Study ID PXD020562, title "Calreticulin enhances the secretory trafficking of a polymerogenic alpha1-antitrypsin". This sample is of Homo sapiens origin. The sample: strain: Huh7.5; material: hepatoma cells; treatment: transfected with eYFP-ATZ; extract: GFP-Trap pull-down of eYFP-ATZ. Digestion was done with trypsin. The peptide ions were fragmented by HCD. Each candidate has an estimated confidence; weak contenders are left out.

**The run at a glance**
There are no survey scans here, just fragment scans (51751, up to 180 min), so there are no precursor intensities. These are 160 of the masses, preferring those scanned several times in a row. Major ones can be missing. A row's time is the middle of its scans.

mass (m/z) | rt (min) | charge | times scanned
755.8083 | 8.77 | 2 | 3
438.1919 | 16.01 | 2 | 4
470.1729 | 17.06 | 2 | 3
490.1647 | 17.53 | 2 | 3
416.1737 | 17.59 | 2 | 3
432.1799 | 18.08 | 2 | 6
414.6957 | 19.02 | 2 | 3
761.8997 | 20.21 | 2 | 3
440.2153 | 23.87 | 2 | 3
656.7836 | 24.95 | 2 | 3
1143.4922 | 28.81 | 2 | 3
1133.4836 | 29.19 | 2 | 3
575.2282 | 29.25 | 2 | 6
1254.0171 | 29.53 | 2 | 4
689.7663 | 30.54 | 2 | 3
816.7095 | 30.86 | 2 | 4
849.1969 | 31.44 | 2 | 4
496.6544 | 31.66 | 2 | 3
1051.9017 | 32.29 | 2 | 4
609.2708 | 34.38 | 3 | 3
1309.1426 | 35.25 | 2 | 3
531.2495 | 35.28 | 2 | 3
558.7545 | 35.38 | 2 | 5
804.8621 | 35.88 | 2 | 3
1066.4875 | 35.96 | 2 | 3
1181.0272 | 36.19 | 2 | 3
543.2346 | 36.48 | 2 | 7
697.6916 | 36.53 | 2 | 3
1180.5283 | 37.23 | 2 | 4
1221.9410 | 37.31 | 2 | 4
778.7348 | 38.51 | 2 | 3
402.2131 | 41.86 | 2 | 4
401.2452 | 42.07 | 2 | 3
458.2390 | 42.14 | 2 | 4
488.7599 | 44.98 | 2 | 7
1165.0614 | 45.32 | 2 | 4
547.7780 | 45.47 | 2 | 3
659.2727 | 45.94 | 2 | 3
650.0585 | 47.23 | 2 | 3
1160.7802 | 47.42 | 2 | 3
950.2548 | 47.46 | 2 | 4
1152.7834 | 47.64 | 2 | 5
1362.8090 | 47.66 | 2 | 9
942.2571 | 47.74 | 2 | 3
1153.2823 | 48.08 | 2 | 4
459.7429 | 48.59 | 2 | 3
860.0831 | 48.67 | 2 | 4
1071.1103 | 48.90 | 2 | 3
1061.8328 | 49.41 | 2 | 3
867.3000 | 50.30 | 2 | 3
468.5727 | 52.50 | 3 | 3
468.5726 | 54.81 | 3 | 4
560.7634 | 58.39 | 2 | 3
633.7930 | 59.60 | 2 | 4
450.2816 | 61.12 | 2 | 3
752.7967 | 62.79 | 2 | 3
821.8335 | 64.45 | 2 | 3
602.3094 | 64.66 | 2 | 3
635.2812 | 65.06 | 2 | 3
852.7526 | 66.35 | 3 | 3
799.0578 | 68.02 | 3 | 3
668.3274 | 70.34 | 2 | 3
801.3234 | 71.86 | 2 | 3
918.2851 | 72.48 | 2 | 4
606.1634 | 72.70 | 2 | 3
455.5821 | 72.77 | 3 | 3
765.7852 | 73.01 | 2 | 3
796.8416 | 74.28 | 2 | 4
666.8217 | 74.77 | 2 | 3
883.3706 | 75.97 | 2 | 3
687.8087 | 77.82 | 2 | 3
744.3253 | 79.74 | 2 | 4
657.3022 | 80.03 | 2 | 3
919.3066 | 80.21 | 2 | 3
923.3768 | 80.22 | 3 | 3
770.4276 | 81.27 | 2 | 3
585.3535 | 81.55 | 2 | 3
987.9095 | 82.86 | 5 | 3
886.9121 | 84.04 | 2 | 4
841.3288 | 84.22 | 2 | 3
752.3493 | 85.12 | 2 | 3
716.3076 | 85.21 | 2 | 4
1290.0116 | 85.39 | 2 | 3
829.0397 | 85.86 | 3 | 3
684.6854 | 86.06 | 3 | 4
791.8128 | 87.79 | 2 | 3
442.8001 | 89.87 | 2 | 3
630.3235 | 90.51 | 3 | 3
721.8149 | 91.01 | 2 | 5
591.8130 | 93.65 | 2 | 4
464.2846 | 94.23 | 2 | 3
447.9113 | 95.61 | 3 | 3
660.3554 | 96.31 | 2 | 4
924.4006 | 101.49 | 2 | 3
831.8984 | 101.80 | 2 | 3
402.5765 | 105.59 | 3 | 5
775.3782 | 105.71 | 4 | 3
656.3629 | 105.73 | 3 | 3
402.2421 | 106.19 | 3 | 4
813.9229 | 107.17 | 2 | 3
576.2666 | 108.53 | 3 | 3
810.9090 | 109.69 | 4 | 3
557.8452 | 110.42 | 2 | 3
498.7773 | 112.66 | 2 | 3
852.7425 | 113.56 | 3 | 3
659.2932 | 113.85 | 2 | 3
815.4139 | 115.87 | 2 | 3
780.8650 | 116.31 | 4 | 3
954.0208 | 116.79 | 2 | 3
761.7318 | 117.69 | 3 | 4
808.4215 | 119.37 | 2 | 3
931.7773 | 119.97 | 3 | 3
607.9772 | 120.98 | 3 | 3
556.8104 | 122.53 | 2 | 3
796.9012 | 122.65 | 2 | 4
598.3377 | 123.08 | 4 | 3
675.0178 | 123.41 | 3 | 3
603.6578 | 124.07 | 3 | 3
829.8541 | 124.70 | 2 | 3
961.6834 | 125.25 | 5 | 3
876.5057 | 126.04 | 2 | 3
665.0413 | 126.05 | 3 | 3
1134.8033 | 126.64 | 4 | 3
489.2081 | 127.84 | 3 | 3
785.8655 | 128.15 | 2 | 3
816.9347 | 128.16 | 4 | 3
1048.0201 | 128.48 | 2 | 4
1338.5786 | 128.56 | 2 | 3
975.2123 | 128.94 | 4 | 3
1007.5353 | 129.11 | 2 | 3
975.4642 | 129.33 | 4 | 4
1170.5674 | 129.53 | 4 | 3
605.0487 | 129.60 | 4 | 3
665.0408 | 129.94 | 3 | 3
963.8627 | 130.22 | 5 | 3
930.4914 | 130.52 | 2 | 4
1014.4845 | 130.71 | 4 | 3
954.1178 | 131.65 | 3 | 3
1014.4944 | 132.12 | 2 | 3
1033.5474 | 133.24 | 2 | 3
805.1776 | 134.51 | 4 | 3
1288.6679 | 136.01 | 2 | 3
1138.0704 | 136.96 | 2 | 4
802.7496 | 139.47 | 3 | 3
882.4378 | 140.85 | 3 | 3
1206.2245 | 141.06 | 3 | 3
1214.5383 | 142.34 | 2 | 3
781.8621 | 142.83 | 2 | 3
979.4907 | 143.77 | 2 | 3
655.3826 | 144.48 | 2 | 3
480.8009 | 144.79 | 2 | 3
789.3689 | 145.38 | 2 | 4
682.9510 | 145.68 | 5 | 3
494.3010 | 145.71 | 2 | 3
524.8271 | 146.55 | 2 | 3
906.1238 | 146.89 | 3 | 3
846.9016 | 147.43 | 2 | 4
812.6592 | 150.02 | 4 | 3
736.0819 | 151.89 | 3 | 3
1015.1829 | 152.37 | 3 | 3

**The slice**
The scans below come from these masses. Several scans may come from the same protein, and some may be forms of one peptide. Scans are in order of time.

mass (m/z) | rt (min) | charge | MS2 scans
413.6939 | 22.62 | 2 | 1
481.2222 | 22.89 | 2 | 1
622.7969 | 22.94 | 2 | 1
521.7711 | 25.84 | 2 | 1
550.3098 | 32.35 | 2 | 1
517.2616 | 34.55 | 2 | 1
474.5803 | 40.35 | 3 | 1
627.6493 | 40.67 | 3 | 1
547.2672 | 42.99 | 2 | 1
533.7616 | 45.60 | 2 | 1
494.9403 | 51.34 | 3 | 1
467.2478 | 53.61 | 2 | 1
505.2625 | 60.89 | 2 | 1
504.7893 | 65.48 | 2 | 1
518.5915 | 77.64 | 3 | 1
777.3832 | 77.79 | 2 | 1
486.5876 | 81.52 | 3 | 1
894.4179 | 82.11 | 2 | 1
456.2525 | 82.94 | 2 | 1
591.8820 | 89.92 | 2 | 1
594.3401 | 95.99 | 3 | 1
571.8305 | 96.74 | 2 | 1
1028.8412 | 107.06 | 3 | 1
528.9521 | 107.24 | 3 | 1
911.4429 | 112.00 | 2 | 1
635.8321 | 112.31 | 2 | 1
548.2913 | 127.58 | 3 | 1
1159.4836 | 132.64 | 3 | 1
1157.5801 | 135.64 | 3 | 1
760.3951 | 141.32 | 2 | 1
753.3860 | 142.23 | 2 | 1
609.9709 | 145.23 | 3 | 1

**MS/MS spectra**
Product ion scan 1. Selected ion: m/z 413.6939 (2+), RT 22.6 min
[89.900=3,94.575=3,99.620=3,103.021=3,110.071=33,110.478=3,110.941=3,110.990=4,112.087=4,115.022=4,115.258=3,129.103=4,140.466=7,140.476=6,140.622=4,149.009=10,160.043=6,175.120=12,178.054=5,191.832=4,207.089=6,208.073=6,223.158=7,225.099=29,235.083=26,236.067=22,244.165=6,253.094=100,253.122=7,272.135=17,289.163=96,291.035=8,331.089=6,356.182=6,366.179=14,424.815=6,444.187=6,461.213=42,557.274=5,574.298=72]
Ion assignments: 253.094 b(2), 289.163 y(2), 574.298 y(5), 461.213 y(4), 110.071 imm(H), 225.099 a(2), 235.083 b(2)-H2O, 272.135 y(2)-NH3, 366.179 b(3), 175.120 y(1), 444.187 y(4)-NH3, 356.182 y(6)(2+), 557.274 y(5)-NH3, 112.087 imm(R-NH3)
Candidates:
  DHLGDNR [0.99]
From: Glutamate-rich WD repeat-containing protein 1 (GRWD1, Q9BQ67)

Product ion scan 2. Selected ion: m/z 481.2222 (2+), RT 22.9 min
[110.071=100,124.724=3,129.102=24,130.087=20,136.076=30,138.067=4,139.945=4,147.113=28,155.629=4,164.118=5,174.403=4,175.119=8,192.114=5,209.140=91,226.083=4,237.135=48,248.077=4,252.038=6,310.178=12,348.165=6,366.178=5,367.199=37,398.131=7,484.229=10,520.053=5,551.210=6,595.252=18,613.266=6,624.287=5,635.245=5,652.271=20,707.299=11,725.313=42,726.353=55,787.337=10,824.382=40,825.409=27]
Ion assignments: 110.071 imm(H), 209.140 a(2), 237.135 b(2), 725.313 y(6), 824.382 y(7), 367.199 y(3), 136.076 imm(Y), 147.113 y(1), 129.102 y(1)-H2O, 130.087 y(1)-NH3, 652.271 b(6), 595.252 b(5), 310.178 y(2), 707.299 y(6)-H2O, 348.165 b(3)-H2O, 366.178 b(3), 635.245 b(6)-NH3
Candidates:
  HVENDGYK [0.99]
From: Phosphomannomutase 2 (PMM2, O15305)

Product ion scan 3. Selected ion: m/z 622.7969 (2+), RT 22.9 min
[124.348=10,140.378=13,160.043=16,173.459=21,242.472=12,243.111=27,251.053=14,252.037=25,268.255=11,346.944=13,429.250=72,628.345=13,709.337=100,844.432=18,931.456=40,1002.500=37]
Ion assignments: 429.250 y(4), 931.456 y(9), 1002.500 y(10), 243.111 b(2), 844.432 y(8), 628.345 y(6)
Candidates:
  NQASSEAQPGQK [0.90]
From: F-box only protein 6 (FBXO6, Q9NRD1)

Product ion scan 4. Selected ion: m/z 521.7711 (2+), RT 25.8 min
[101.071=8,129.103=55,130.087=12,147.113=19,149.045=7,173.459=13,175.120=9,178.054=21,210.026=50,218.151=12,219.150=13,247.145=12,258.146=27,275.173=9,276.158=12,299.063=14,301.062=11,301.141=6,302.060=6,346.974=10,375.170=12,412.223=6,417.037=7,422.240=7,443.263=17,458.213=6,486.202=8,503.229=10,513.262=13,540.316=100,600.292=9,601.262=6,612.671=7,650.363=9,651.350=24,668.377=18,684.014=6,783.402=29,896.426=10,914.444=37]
Ion assignments: 540.316 y(5), 129.103 y(1)-H2O, 914.444 y(8), 783.402 y(7), 651.350 y(6)-NH3, 147.113 y(1), 668.377 y(6), 443.263 y(4), 513.262 p-NH3(2+), 375.170 b(3), 130.087 y(1)-NH3, 218.151 y(2), 896.426 b(8), 503.229 b(4), 101.071 imm(Q), 486.202 b(4)-NH3
Candidates:
  KMDQPPQAK [0.99]
From: Heat shock 70 kDa protein 4 (HSPA4, P34932)

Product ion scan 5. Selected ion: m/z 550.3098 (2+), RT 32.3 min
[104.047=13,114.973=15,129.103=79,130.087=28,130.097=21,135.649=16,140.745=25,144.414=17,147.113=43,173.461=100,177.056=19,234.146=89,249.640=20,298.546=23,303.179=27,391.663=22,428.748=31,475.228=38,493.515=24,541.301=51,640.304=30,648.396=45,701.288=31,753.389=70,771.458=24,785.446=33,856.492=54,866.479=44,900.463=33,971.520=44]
Ion assignments: 234.146 y(2), 129.103 y(1)-H2O, 753.389 b(7), 856.492 y(8), 541.301 p-H2O(2+), 648.396 y(6), 866.479 b(8), 971.520 y(9), 147.113 y(1), 785.446 y(7), 428.748 y(8)(2+), 640.304 b(6), 130.087 y(1)-NH3
Candidates:
  KDAHSTLLSK [0.99]
From: Protein NipSnap homolog 1 (NIPSNAP1, Q9BPW8)

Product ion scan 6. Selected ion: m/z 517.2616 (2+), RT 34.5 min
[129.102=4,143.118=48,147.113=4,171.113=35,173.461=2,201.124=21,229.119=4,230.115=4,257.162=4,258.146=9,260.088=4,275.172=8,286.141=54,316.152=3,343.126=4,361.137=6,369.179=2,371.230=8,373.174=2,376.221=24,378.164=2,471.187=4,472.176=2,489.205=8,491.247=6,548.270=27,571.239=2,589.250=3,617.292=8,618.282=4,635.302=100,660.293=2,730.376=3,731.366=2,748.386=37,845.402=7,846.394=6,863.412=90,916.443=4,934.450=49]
Ion assignments: 635.302 y(6), 863.412 y(8), 286.141 b(3), 934.450 y(9), 143.118 a(2), 748.386 y(7), 171.113 b(2), 548.270 y(5), 376.221 y(3), 201.124 int. IS, 258.146 a(3), 275.172 y(2), 617.292 y(6)-H2O, 845.402 y(8)-H2O, 846.394 y(8)-NH3, 491.247 y(4), 361.137 int. SGDT, 257.162 y(2)-H2O, 230.115 int. TQ, 260.088 int. SGD, 916.443 y(9)-H2O, 147.113 y(1), 129.102 y(1)-H2O, 229.119 int. DI, 730.376 y(7)-H2O, 316.152 int. DIS, 373.174 int. DISG, 731.366 y(7)-NH3
Candidates:
  VADISGDTQK [0.99]
From: Staphylococcal nuclease domain-containing protein 1 (SND1, Q7KZF4)

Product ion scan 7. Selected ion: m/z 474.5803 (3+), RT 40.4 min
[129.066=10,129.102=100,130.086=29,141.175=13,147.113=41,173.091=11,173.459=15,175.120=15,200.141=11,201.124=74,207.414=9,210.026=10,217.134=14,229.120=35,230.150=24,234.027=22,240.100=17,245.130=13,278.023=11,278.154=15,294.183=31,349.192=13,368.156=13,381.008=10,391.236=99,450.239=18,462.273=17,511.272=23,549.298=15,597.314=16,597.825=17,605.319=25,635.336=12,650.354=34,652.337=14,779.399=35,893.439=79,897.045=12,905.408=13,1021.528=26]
Ion assignments: 129.102 y(1)-H2O, 391.236 y(3), 893.439 y(8), 201.124 a(2), 147.113 y(1), 229.120 b(2), 779.399 y(7), 650.354 y(6), 294.183 y(2), 130.086 y(1)-NH3, 1021.528 y(9), 230.150 int. TK, 511.272 y(9)(2+), 462.273 y(4), 597.314 y(11)(2+), 549.298 y(5), 217.134 int. PF-CO, 245.130 int. PF, 173.091 int. AT
Candidates:
  VEATKNETSAPFK [0.99]
From: Bifunctional glutamate/proline--tRNA ligase (EPRS1, P07814)

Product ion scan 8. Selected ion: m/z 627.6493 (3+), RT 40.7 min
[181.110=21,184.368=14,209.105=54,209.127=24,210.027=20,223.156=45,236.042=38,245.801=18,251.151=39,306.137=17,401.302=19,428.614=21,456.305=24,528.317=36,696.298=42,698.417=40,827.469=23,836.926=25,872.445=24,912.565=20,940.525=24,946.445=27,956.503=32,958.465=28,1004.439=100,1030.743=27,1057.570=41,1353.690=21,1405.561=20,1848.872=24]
Ion assignments: 209.105 b(2), 696.298 b(6), 698.417 y(7), 528.317 y(5), 956.503 y(9), 836.926 y(15)(2+), 872.445 y(16)(2+), 827.469 y(8), 181.110 a(2)
Candidates:
  HATEQEKTEEGLGPNIK [0.99]
From: Dolichyl-diphosphooligosaccharide--protein glycosyltransferase subunit STT3B (STT3B, Q8TCJ2)

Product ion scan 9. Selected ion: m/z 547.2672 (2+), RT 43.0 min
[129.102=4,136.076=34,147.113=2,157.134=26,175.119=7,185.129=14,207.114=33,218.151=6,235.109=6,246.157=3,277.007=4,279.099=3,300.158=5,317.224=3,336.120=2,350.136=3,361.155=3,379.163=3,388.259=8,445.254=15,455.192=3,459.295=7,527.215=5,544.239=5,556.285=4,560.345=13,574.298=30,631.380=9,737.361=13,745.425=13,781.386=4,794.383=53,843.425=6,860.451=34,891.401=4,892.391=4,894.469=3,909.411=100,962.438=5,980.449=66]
Ion assignments: 909.411 y(8), 980.449 y(9), 794.383 y(7), 136.076 imm(Y), 574.298 y(5), 157.134 a(2), 445.254 y(4), 185.129 b(2), 737.361 y(6), 175.119 y(1), 962.438 y(9)-H2O, 300.158 b(3), 891.401 y(8)-H2O, 892.391 y(8)-NH3, 556.285 y(5)-H2O, 350.136 int. GYE, 246.157 y(2), 336.120 int. DGY
Candidates:
  IADGYEQAAR [0.99]
From: T-complex protein 1 subunit epsilon (CCT5, P48643)

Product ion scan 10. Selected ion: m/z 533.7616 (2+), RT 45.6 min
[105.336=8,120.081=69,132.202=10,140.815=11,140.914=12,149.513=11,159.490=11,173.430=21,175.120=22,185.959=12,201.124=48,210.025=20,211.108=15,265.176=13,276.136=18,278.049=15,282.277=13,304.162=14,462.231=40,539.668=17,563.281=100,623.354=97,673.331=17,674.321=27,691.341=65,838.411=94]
Ion assignments: 563.281 y(5), 838.411 y(7), 120.081 imm(F), 691.341 y(6), 201.124 a(2), 462.231 y(4), 674.321 y(6)-NH3, 175.120 y(1), 276.136 int. FQ, 673.331 y(6)-H2O, 211.108 b(2)-H2O, 304.162 y(2)
Candidates:
  EVFQTASER [0.99]
From: MMS19 nucleotide excision repair protein homolog (MMS19, Q96T76)

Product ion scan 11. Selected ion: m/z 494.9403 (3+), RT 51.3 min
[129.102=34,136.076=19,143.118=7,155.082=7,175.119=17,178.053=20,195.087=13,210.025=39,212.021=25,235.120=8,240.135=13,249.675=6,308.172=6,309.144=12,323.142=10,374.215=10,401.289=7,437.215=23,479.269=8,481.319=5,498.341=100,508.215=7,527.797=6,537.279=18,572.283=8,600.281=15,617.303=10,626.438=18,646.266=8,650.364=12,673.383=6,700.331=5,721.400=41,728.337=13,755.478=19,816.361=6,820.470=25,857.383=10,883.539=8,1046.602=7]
Ion assignments: 498.341 y(4), 437.215 b(4), 136.076 imm(Y), 755.478 y(6), 626.438 y(5), 175.119 y(1), 600.281 b(5), 195.087 b(2), 728.337 b(6), 857.383 b(7), 572.283 a(5), 883.539 y(7), 401.289 y(3), 1046.602 y(8), 249.675 y(4)(2+), 308.172 b(3), 673.383 y(11)(2+), 481.319 y(4)-NH3
Candidates:
  HGIEYQEKPLLR [0.99]
From: Acyl-CoA 6-desaturase (FADS2, O95864)

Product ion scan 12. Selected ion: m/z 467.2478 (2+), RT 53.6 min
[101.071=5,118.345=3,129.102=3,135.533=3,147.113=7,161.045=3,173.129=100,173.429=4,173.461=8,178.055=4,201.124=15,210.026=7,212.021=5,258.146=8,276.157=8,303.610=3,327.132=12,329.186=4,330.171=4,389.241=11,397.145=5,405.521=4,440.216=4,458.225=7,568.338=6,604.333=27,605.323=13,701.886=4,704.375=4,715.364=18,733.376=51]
Ion assignments: 173.129 a(2), 733.376 y(6), 604.333 y(5), 715.364 y(6)-H2O, 201.124 b(2), 389.241 y(3), 276.157 y(2), 258.146 y(2)-H2O, 458.225 int. LESQ, 147.113 y(1), 101.071 imm(Q), 329.186 int. SQL, 330.171 b(3), 129.102 y(1)-H2O
Candidates:
  SLESQLEK [0.99]
From: Asialoglycoprotein receptor 1 (ASGR1, P07306)

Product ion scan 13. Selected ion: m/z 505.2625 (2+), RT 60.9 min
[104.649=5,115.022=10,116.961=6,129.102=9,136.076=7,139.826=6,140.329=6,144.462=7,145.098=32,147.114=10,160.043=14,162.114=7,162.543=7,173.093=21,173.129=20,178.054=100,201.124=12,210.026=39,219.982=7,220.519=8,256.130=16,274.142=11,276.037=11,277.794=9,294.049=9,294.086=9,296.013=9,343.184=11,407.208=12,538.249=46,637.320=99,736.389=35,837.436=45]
Ion assignments: 637.320 y(5), 538.249 y(4), 837.436 y(7), 736.389 y(6), 145.098 a(2), 173.093 b(2), 173.129 int. TV-CO, 256.130 b(3)-H2O, 201.124 int. TV, 407.208 y(3), 274.142 b(3)
Candidates:
  TATVVMMTR [0.99]
From: Receptor-type tyrosine-protein phosphatase F (PTPRF, P10586)

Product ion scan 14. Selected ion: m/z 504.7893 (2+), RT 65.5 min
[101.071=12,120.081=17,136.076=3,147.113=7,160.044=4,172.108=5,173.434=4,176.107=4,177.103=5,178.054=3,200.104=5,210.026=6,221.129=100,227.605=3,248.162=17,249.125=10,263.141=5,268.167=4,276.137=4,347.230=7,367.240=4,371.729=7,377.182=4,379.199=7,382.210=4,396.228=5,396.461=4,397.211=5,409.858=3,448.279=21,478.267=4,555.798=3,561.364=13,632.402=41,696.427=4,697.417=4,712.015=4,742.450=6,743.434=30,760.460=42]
Ion assignments: 221.129 a(2), 760.460 y(7), 632.402 y(6), 743.434 y(7)-NH3, 448.279 y(4), 120.081 imm(F), 248.162 y(2), 561.364 y(5), 101.071 imm(Q), 249.125 b(2), 371.729 y(7)-H2O(2+), 347.230 y(3), 147.113 y(1), 742.450 y(7)-H2O, 200.104 int. QA, 172.108 int. QA-CO, 377.182 b(3), 276.137 int. FQ
Candidates:
  TFQAITVTK [0.99]
From: Alpha-fetoprotein (AFP, P02771)

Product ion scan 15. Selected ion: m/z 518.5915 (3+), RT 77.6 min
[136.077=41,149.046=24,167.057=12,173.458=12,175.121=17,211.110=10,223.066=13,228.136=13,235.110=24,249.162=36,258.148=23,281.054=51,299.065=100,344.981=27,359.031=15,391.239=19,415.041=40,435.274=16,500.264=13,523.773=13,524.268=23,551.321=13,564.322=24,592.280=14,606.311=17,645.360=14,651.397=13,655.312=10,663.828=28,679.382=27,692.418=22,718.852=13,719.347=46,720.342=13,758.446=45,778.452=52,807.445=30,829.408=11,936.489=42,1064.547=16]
Ion assignments: 719.347 y(11)-NH3(2+), 936.489 y(7), 807.445 y(6), 663.828 y(10)(2+), 564.322 y(4), 524.268 y(8)-NH3(2+), 692.418 y(5), 175.121 y(1), 606.311 y(9)(2+), 1064.547 y(8), 435.274 y(3), 523.773 y(8)-H2O(2+), 718.852 y(11)-H2O(2+), 228.136 b(2), 211.110 b(2)-NH3, 655.312 y(10)-NH3(2+)
Candidates:
  VQDFQEDKELFR [0.99]
From: Phytanoyl-CoA dioxygenase, peroxisomal (PHYH, O14832)

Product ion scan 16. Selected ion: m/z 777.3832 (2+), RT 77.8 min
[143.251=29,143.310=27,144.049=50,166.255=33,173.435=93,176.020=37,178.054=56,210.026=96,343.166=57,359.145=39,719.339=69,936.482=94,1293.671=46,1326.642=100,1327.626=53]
Ion assignments: 1326.642 y(10), 936.482 y(7), 719.339 y(11)-NH3(2+), 343.166 b(3)
Candidates:
  VQDFQEDKELFR [0.90]
From: Phytanoyl-CoA dioxygenase, peroxisomal (PHYH, O14832)

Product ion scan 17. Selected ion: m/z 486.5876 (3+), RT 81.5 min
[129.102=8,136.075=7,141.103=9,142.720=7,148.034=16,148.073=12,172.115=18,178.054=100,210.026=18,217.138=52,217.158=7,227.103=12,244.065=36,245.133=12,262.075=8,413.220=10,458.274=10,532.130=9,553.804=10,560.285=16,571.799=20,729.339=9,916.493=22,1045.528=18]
Ion assignments: 217.138 a(2), 916.493 y(8), 571.799 y(10)(2+), 560.285 y(4), 245.133 b(2), 413.220 b(4), 129.102 y(1)-H2O
Candidates:
  MIAPEGSLVFHEK [0.99]
From: Phosphatidylinositol transfer protein beta isoform (PITPNB, P48739)

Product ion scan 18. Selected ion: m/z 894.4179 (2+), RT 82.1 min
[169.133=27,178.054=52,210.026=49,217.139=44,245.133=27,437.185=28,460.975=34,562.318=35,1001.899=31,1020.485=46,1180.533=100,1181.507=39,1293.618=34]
Ion assignments: 1180.533 y(10), 1020.485 y(9), 217.139 a(2), 562.318 y(5), 1293.618 y(11), 437.185 int. YIC[+57.0215], 245.133 b(2)
Candidates:
  IMSYIC[+57.0215]SQQDTLSNK [0.90]
From: Alpha-fetoprotein (AFP, P02771)

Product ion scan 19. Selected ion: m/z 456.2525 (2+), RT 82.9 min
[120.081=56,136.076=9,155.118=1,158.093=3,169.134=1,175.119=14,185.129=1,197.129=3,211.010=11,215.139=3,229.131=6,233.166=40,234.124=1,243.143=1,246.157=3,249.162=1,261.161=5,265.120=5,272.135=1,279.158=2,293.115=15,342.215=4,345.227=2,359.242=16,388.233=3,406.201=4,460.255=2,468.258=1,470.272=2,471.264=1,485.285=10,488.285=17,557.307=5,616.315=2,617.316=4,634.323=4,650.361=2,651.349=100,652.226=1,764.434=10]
Ion assignments: 651.349 y(5), 120.081 imm(F), 233.166 a(2), 488.285 y(4), 359.242 y(3), 293.115 int. YE, 175.119 y(1), 764.434 y(6), 136.076 imm(Y), 229.131 y(2)-NH3, 265.120 int. YE-CO, 261.161 b(2), 342.215 y(3)-NH3, 406.201 int. IYE, 634.323 y(5)-NH3, 246.157 y(2), 158.093 y(1)-NH3, 470.272 y(4)-H2O, 185.129 int. IA
Candidates:
  FIYEIAR [0.99]
From: Alpha-fetoprotein (AFP, P02771)

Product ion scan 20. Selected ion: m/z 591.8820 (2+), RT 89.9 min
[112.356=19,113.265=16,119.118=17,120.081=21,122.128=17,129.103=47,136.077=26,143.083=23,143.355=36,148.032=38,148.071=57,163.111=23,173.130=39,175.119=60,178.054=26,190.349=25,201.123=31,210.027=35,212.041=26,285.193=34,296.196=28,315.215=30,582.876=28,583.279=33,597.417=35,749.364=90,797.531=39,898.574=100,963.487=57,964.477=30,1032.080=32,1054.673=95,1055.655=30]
Ion assignments: 898.574 y(8), 1054.673 y(10), 175.119 y(1), 797.531 y(7), 597.417 y(5), 285.193 b(3), 582.876 p-H2O(2+)
Candidates:
  KGVTSILPVLR [0.99]
From: Stalled ribosome sensor GCN1 (GCN1, Q92616)

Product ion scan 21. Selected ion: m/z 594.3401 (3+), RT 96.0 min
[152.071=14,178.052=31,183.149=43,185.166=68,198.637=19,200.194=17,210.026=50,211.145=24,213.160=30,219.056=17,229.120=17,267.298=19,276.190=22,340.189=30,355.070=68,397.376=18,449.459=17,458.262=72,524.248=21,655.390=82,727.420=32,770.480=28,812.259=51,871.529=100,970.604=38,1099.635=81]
Ion assignments: 871.529 y(8), 655.390 y(12)(2+), 1099.635 y(10), 458.262 y(4), 185.166 a(2), 183.149 int. PI-CO, 970.604 y(9), 727.420 y(14)(2+), 213.160 b(2), 340.189 int. PIE, 770.480 y(7), 211.145 int. PI, 229.120 int. LD
Candidates:
  VLDGSPIEVTLAKPVDK [0.99]
From: APOBEC1 complementation factor (A1CF, Q9NQ94)

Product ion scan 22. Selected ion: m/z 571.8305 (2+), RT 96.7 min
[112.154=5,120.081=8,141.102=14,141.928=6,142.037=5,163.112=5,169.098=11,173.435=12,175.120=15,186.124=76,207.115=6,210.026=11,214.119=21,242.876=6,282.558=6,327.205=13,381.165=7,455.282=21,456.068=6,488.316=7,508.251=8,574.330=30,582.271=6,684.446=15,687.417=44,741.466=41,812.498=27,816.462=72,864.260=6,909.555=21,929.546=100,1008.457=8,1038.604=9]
Ion assignments: 929.546 y(8), 186.124 a(2), 816.462 y(7), 687.417 y(6), 574.330 y(5), 214.119 b(2), 175.120 y(1), 327.205 b(3)
Candidates:
  NVLELSNVVR [0.99]
From: Receptor-type tyrosine-protein phosphatase F (PTPRF, P10586)

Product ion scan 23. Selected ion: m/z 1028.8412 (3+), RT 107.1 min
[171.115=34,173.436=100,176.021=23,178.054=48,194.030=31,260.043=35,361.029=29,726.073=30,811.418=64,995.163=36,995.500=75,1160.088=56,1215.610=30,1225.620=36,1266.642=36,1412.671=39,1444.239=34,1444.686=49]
Ion assignments: none
Candidates: none found

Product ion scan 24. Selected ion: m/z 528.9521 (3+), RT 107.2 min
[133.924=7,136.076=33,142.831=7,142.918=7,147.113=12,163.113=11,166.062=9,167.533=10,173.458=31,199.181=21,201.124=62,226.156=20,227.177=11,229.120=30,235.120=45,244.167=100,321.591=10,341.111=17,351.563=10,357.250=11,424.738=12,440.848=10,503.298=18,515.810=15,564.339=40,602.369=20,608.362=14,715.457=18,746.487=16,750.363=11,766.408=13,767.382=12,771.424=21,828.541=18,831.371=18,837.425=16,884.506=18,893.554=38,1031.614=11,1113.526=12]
Ion assignments: 244.167 y(2), 201.124 a(2), 235.120 int. PH, 564.339 y(9)(2+), 893.554 y(7), 136.076 imm(Y), 229.120 b(2), 771.424 int. PHFIIY, 199.181 int. II-CO, 226.156 y(2)-H2O, 746.487 y(6), 515.810 y(8)(2+), 608.362 int. PHFII, 147.113 y(1), 357.250 y(3), 227.177 int. II
Candidates:
  VENDPHFIIYLPK [0.99]
From: Inter-alpha-trypsin inhibitor heavy chain H2 (ITIH2, P19823)

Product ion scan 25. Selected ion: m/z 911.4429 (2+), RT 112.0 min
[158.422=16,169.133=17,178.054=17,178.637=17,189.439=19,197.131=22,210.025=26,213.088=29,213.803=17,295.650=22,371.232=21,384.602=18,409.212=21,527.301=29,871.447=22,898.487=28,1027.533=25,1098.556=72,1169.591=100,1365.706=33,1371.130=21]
Ion assignments: 1169.591 y(12), 1098.556 y(11), 1365.706 y(14), 527.301 y(5), 213.088 int. PD, 898.487 y(9), 1027.533 y(10), 197.131 int. PV, 409.212 int. PDPV, 169.133 int. PV-CO
Candidates:
  [+42.0106]-MAPDPVAAETAAQGPTPR [0.90]
From: Acyl-CoA (8-3)-desaturase (FADS1, O60427)

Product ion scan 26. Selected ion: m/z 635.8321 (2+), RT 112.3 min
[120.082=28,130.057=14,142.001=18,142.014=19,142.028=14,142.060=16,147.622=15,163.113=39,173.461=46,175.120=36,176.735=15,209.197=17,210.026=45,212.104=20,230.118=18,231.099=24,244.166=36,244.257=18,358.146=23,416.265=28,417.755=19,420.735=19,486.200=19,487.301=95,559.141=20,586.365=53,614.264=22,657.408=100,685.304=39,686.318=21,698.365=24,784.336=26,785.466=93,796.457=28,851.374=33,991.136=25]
Ion assignments: 657.408 y(6), 487.301 y(4), 785.466 y(7), 586.365 y(5), 685.304 b(6), 175.120 y(1), 416.265 y(3), 358.146 b(3), 614.264 b(5), 486.200 b(4)
Candidates:
  C[+39.9949]LTQQAVALQR [0.70]
  something else [0.30]
From: Clustered mitochondria protein homolog (CLUH, O75153), if the peptide is right

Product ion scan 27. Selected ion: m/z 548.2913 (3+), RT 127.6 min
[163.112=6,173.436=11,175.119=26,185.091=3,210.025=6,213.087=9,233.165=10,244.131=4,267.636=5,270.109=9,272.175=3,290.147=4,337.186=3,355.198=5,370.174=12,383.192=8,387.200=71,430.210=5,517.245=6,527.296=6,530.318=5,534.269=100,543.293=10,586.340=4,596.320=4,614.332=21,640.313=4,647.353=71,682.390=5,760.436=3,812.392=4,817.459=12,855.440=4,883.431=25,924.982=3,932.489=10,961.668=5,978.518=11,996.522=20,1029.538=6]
Ion assignments: 534.269 y(4), 387.200 y(3), 647.353 y(5), 175.119 y(1), 883.431 b(8), 614.332 b(5), 996.522 b(9), 817.459 y(7), 370.174 y(3)-NH3, 932.489 y(8), 543.293 b(4), 270.109 int. PDG, 213.087 int. PD, 383.192 int. PDGL, 517.245 y(4)-NH3, 1029.538 y(9), 430.210 b(3), 267.636 y(4)(2+), 244.131 b(2), 290.147 y(2), 586.340 a(5), 855.440 a(8), 596.320 b(5)-H2O, 185.091 int. PD-CO, 760.436 y(6)
Candidates:
  DKWLAPDGLIFPDR [0.99]
From: Protein arginine N-methyltransferase 1 (PRMT1, Q99873)

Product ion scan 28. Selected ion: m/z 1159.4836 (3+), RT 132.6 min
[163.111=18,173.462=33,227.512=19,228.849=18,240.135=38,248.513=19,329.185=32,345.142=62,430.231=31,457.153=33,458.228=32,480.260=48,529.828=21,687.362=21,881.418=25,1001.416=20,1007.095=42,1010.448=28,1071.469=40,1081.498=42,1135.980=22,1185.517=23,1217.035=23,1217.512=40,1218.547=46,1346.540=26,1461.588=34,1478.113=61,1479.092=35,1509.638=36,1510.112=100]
Ion assignments: 1510.112 y(25)(2+), 345.142 int. SGAE, 1478.113 y(25)-CH4SO(2+), 480.260 y(4), 1218.547 y(11), 1081.498 y(10), 1071.469 y(18)(2+), 1217.512 y(20)(2+), 240.135 b(3)-H2O, 1461.588 y(24)(2+), 329.185 b(4), 458.228 b(5), 430.231 a(5), 1010.448 y(9), 1346.540 y(22)(2+), 881.418 y(8), 1185.517 y(20)-CH4SO(2+), 1135.980 y(19)(2+)
Candidates:
  LSGAEPDDEEYQ[+0.9840]EFEEM[+15.9949]LEHAESAQDFASR [0.65]
  LSGAEPDDEEYQEFEEM[+15.9949]LEHAESAQDFASR via the M+1 peak [0.25]
  something else [0.10]
The 1 Da shift has two readings: isotope or deamidation.
From: Vacuole membrane protein 1 (VMP1, Q96GC9)

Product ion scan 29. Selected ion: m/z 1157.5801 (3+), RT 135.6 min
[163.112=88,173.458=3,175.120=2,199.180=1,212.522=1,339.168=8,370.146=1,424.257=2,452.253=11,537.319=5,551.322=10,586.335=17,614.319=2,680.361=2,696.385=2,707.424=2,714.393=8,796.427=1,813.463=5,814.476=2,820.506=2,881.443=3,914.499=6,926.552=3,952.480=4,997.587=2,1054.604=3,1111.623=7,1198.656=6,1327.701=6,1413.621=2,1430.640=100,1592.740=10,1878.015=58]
Ion assignments: none
Candidates: not identified

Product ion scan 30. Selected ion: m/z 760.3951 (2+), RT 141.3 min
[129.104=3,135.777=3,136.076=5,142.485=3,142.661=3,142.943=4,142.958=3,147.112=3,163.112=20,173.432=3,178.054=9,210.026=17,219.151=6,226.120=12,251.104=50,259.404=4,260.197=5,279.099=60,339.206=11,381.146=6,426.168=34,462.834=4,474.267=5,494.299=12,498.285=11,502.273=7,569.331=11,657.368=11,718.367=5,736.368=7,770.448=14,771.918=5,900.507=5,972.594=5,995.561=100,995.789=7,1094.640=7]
Ion assignments: 995.561 y(8), 279.099 b(2), 251.104 a(2), 426.168 b(3), 770.448 y(6), 494.299 y(4), 226.120 int. PQ, 657.368 y(5), 498.285 y(8)(2+), 339.206 int. PQL, 736.368 int. PQLYSF, 1094.640 y(9), 136.076 imm(Y), 260.197 y(2), 147.112 y(1), 129.104 y(1)-H2O
Candidates:
  DYFVPQLYSFLK [0.99]
From: Inter-alpha-trypsin inhibitor heavy chain H2 (ITIH2, P19823)

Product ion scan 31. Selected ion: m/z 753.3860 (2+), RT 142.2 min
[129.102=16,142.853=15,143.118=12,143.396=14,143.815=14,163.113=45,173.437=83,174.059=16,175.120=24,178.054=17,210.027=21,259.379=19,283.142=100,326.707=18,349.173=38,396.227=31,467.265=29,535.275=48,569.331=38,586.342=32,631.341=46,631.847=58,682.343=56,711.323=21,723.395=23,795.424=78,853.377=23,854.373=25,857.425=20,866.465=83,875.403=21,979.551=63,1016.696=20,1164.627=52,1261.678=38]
Ion assignments: 283.142 int. PGQ, 866.465 y(8), 795.424 y(7), 979.551 y(9), 631.847 y(12)(2+) iso1, 682.343 y(6), 1164.627 y(11), 535.275 y(5), 631.341 y(12)(2+), 349.173 y(3), 1261.678 y(12), 396.227 int. PGQL, 467.265 int. PGQLA, 129.102 y(1)-H2O, 174.059 b(1)
Candidates:
  [+42.0106]-MAPGQLALFSVSDK [0.99]
From: Bifunctional purine biosynthesis protein ATIC (ATIC, P31939)

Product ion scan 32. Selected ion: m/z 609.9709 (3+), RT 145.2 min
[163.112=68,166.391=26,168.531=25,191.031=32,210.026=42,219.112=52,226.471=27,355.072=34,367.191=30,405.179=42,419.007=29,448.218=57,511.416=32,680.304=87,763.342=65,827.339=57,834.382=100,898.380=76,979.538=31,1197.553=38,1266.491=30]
Ion assignments: 834.382 y(8)-CH4SO, 680.304 y(6), 898.380 y(8), 763.342 y(7)-CH4SO, 448.218 y(4), 827.339 y(7), 219.112 b(2), 405.179 b(4), 1197.553 y(11)
Candidates:
  FAADIISVLAM[+15.9949]TMSGER [0.90]
From: 26S proteasome non-ATPase regulatory subunit 2 (PSMD2, Q13200)

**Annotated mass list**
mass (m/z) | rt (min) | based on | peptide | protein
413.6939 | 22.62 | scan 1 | DHLGDNR | GRWD1
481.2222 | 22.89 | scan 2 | HVENDGYK | PMM2
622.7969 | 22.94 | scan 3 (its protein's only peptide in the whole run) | NQASSEAQPGQK | FBXO6 (rests on one peptide)
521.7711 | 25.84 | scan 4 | KMDQPPQAK | HSPA4
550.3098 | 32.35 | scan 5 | KDAHSTLLSK | NIPSNAP1
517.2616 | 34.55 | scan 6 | VADISGDTQK | SND1
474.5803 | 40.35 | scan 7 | VEATKNETSAPFK | EPRS1
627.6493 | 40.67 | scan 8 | HATEQEKTEEGLGPNIK | STT3B
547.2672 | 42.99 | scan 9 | IADGYEQAAR | CCT5
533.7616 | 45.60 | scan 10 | EVFQTASER | MMS19
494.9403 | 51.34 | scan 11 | HGIEYQEKPLLR | FADS2
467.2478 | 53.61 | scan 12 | SLESQLEK | ASGR1
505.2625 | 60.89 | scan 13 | TATVVMMTR | PTPRF
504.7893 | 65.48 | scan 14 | TFQAITVTK | AFP
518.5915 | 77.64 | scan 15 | VQDFQEDKELFR | PHYH
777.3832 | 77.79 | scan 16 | VQDFQEDKELFR | PHYH
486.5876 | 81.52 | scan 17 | MIAPEGSLVFHEK | PITPNB
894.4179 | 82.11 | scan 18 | IMSYIC[+57.0215]SQQDTLSNK | AFP
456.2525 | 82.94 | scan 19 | FIYEIAR | AFP
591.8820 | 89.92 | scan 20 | KGVTSILPVLR | GCN1
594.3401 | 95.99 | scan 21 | VLDGSPIEVTLAKPVDK | A1CF
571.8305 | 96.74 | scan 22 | NVLELSNVVR | PTPRF
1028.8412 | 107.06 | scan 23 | no label | -
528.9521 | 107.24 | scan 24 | VENDPHFIIYLPK | ITIH2
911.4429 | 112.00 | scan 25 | [+42.0106]-MAPDPVAAETAAQGPTPR | FADS1
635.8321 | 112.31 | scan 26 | C[+39.9949]LTQQAVALQR (uncertain) | CLUH, if the peptide is right
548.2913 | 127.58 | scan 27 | DKWLAPDGLIFPDR | PRMT1
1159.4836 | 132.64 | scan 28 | LSGAEPDDEEYQ[+0.9840]EFEEM[+15.9949]LEHAESAQDFASR (uncertain) | VMP1
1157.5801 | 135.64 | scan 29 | no label | -
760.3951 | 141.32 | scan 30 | DYFVPQLYSFLK | ITIH2
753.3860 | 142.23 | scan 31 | [+42.0106]-MAPGQLALFSVSDK | ATIC
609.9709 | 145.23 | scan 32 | FAADIISVLAM[+15.9949]TMSGER | PSMD2

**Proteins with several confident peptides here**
- Scans 13 and 22: 2 peptides of Receptor-type tyrosine-protein phosphatase F (PTPRF, P10586). These scans cover residues 283-292 and 1443-1451 of its 1907 residues.
- Scans 14, 18 and 19: 3 peptides of Alpha-fetoprotein (AFP, P02771). These scans cover residues 162-168, 234-242 and 284-298 of its 609 residues.
- Scans 24 and 30: 2 peptides of Inter-alpha-trypsin inhibitor heavy chain H2 (ITIH2, P19823). These scans cover residues 699-711 and 933-944 of its 946 residues.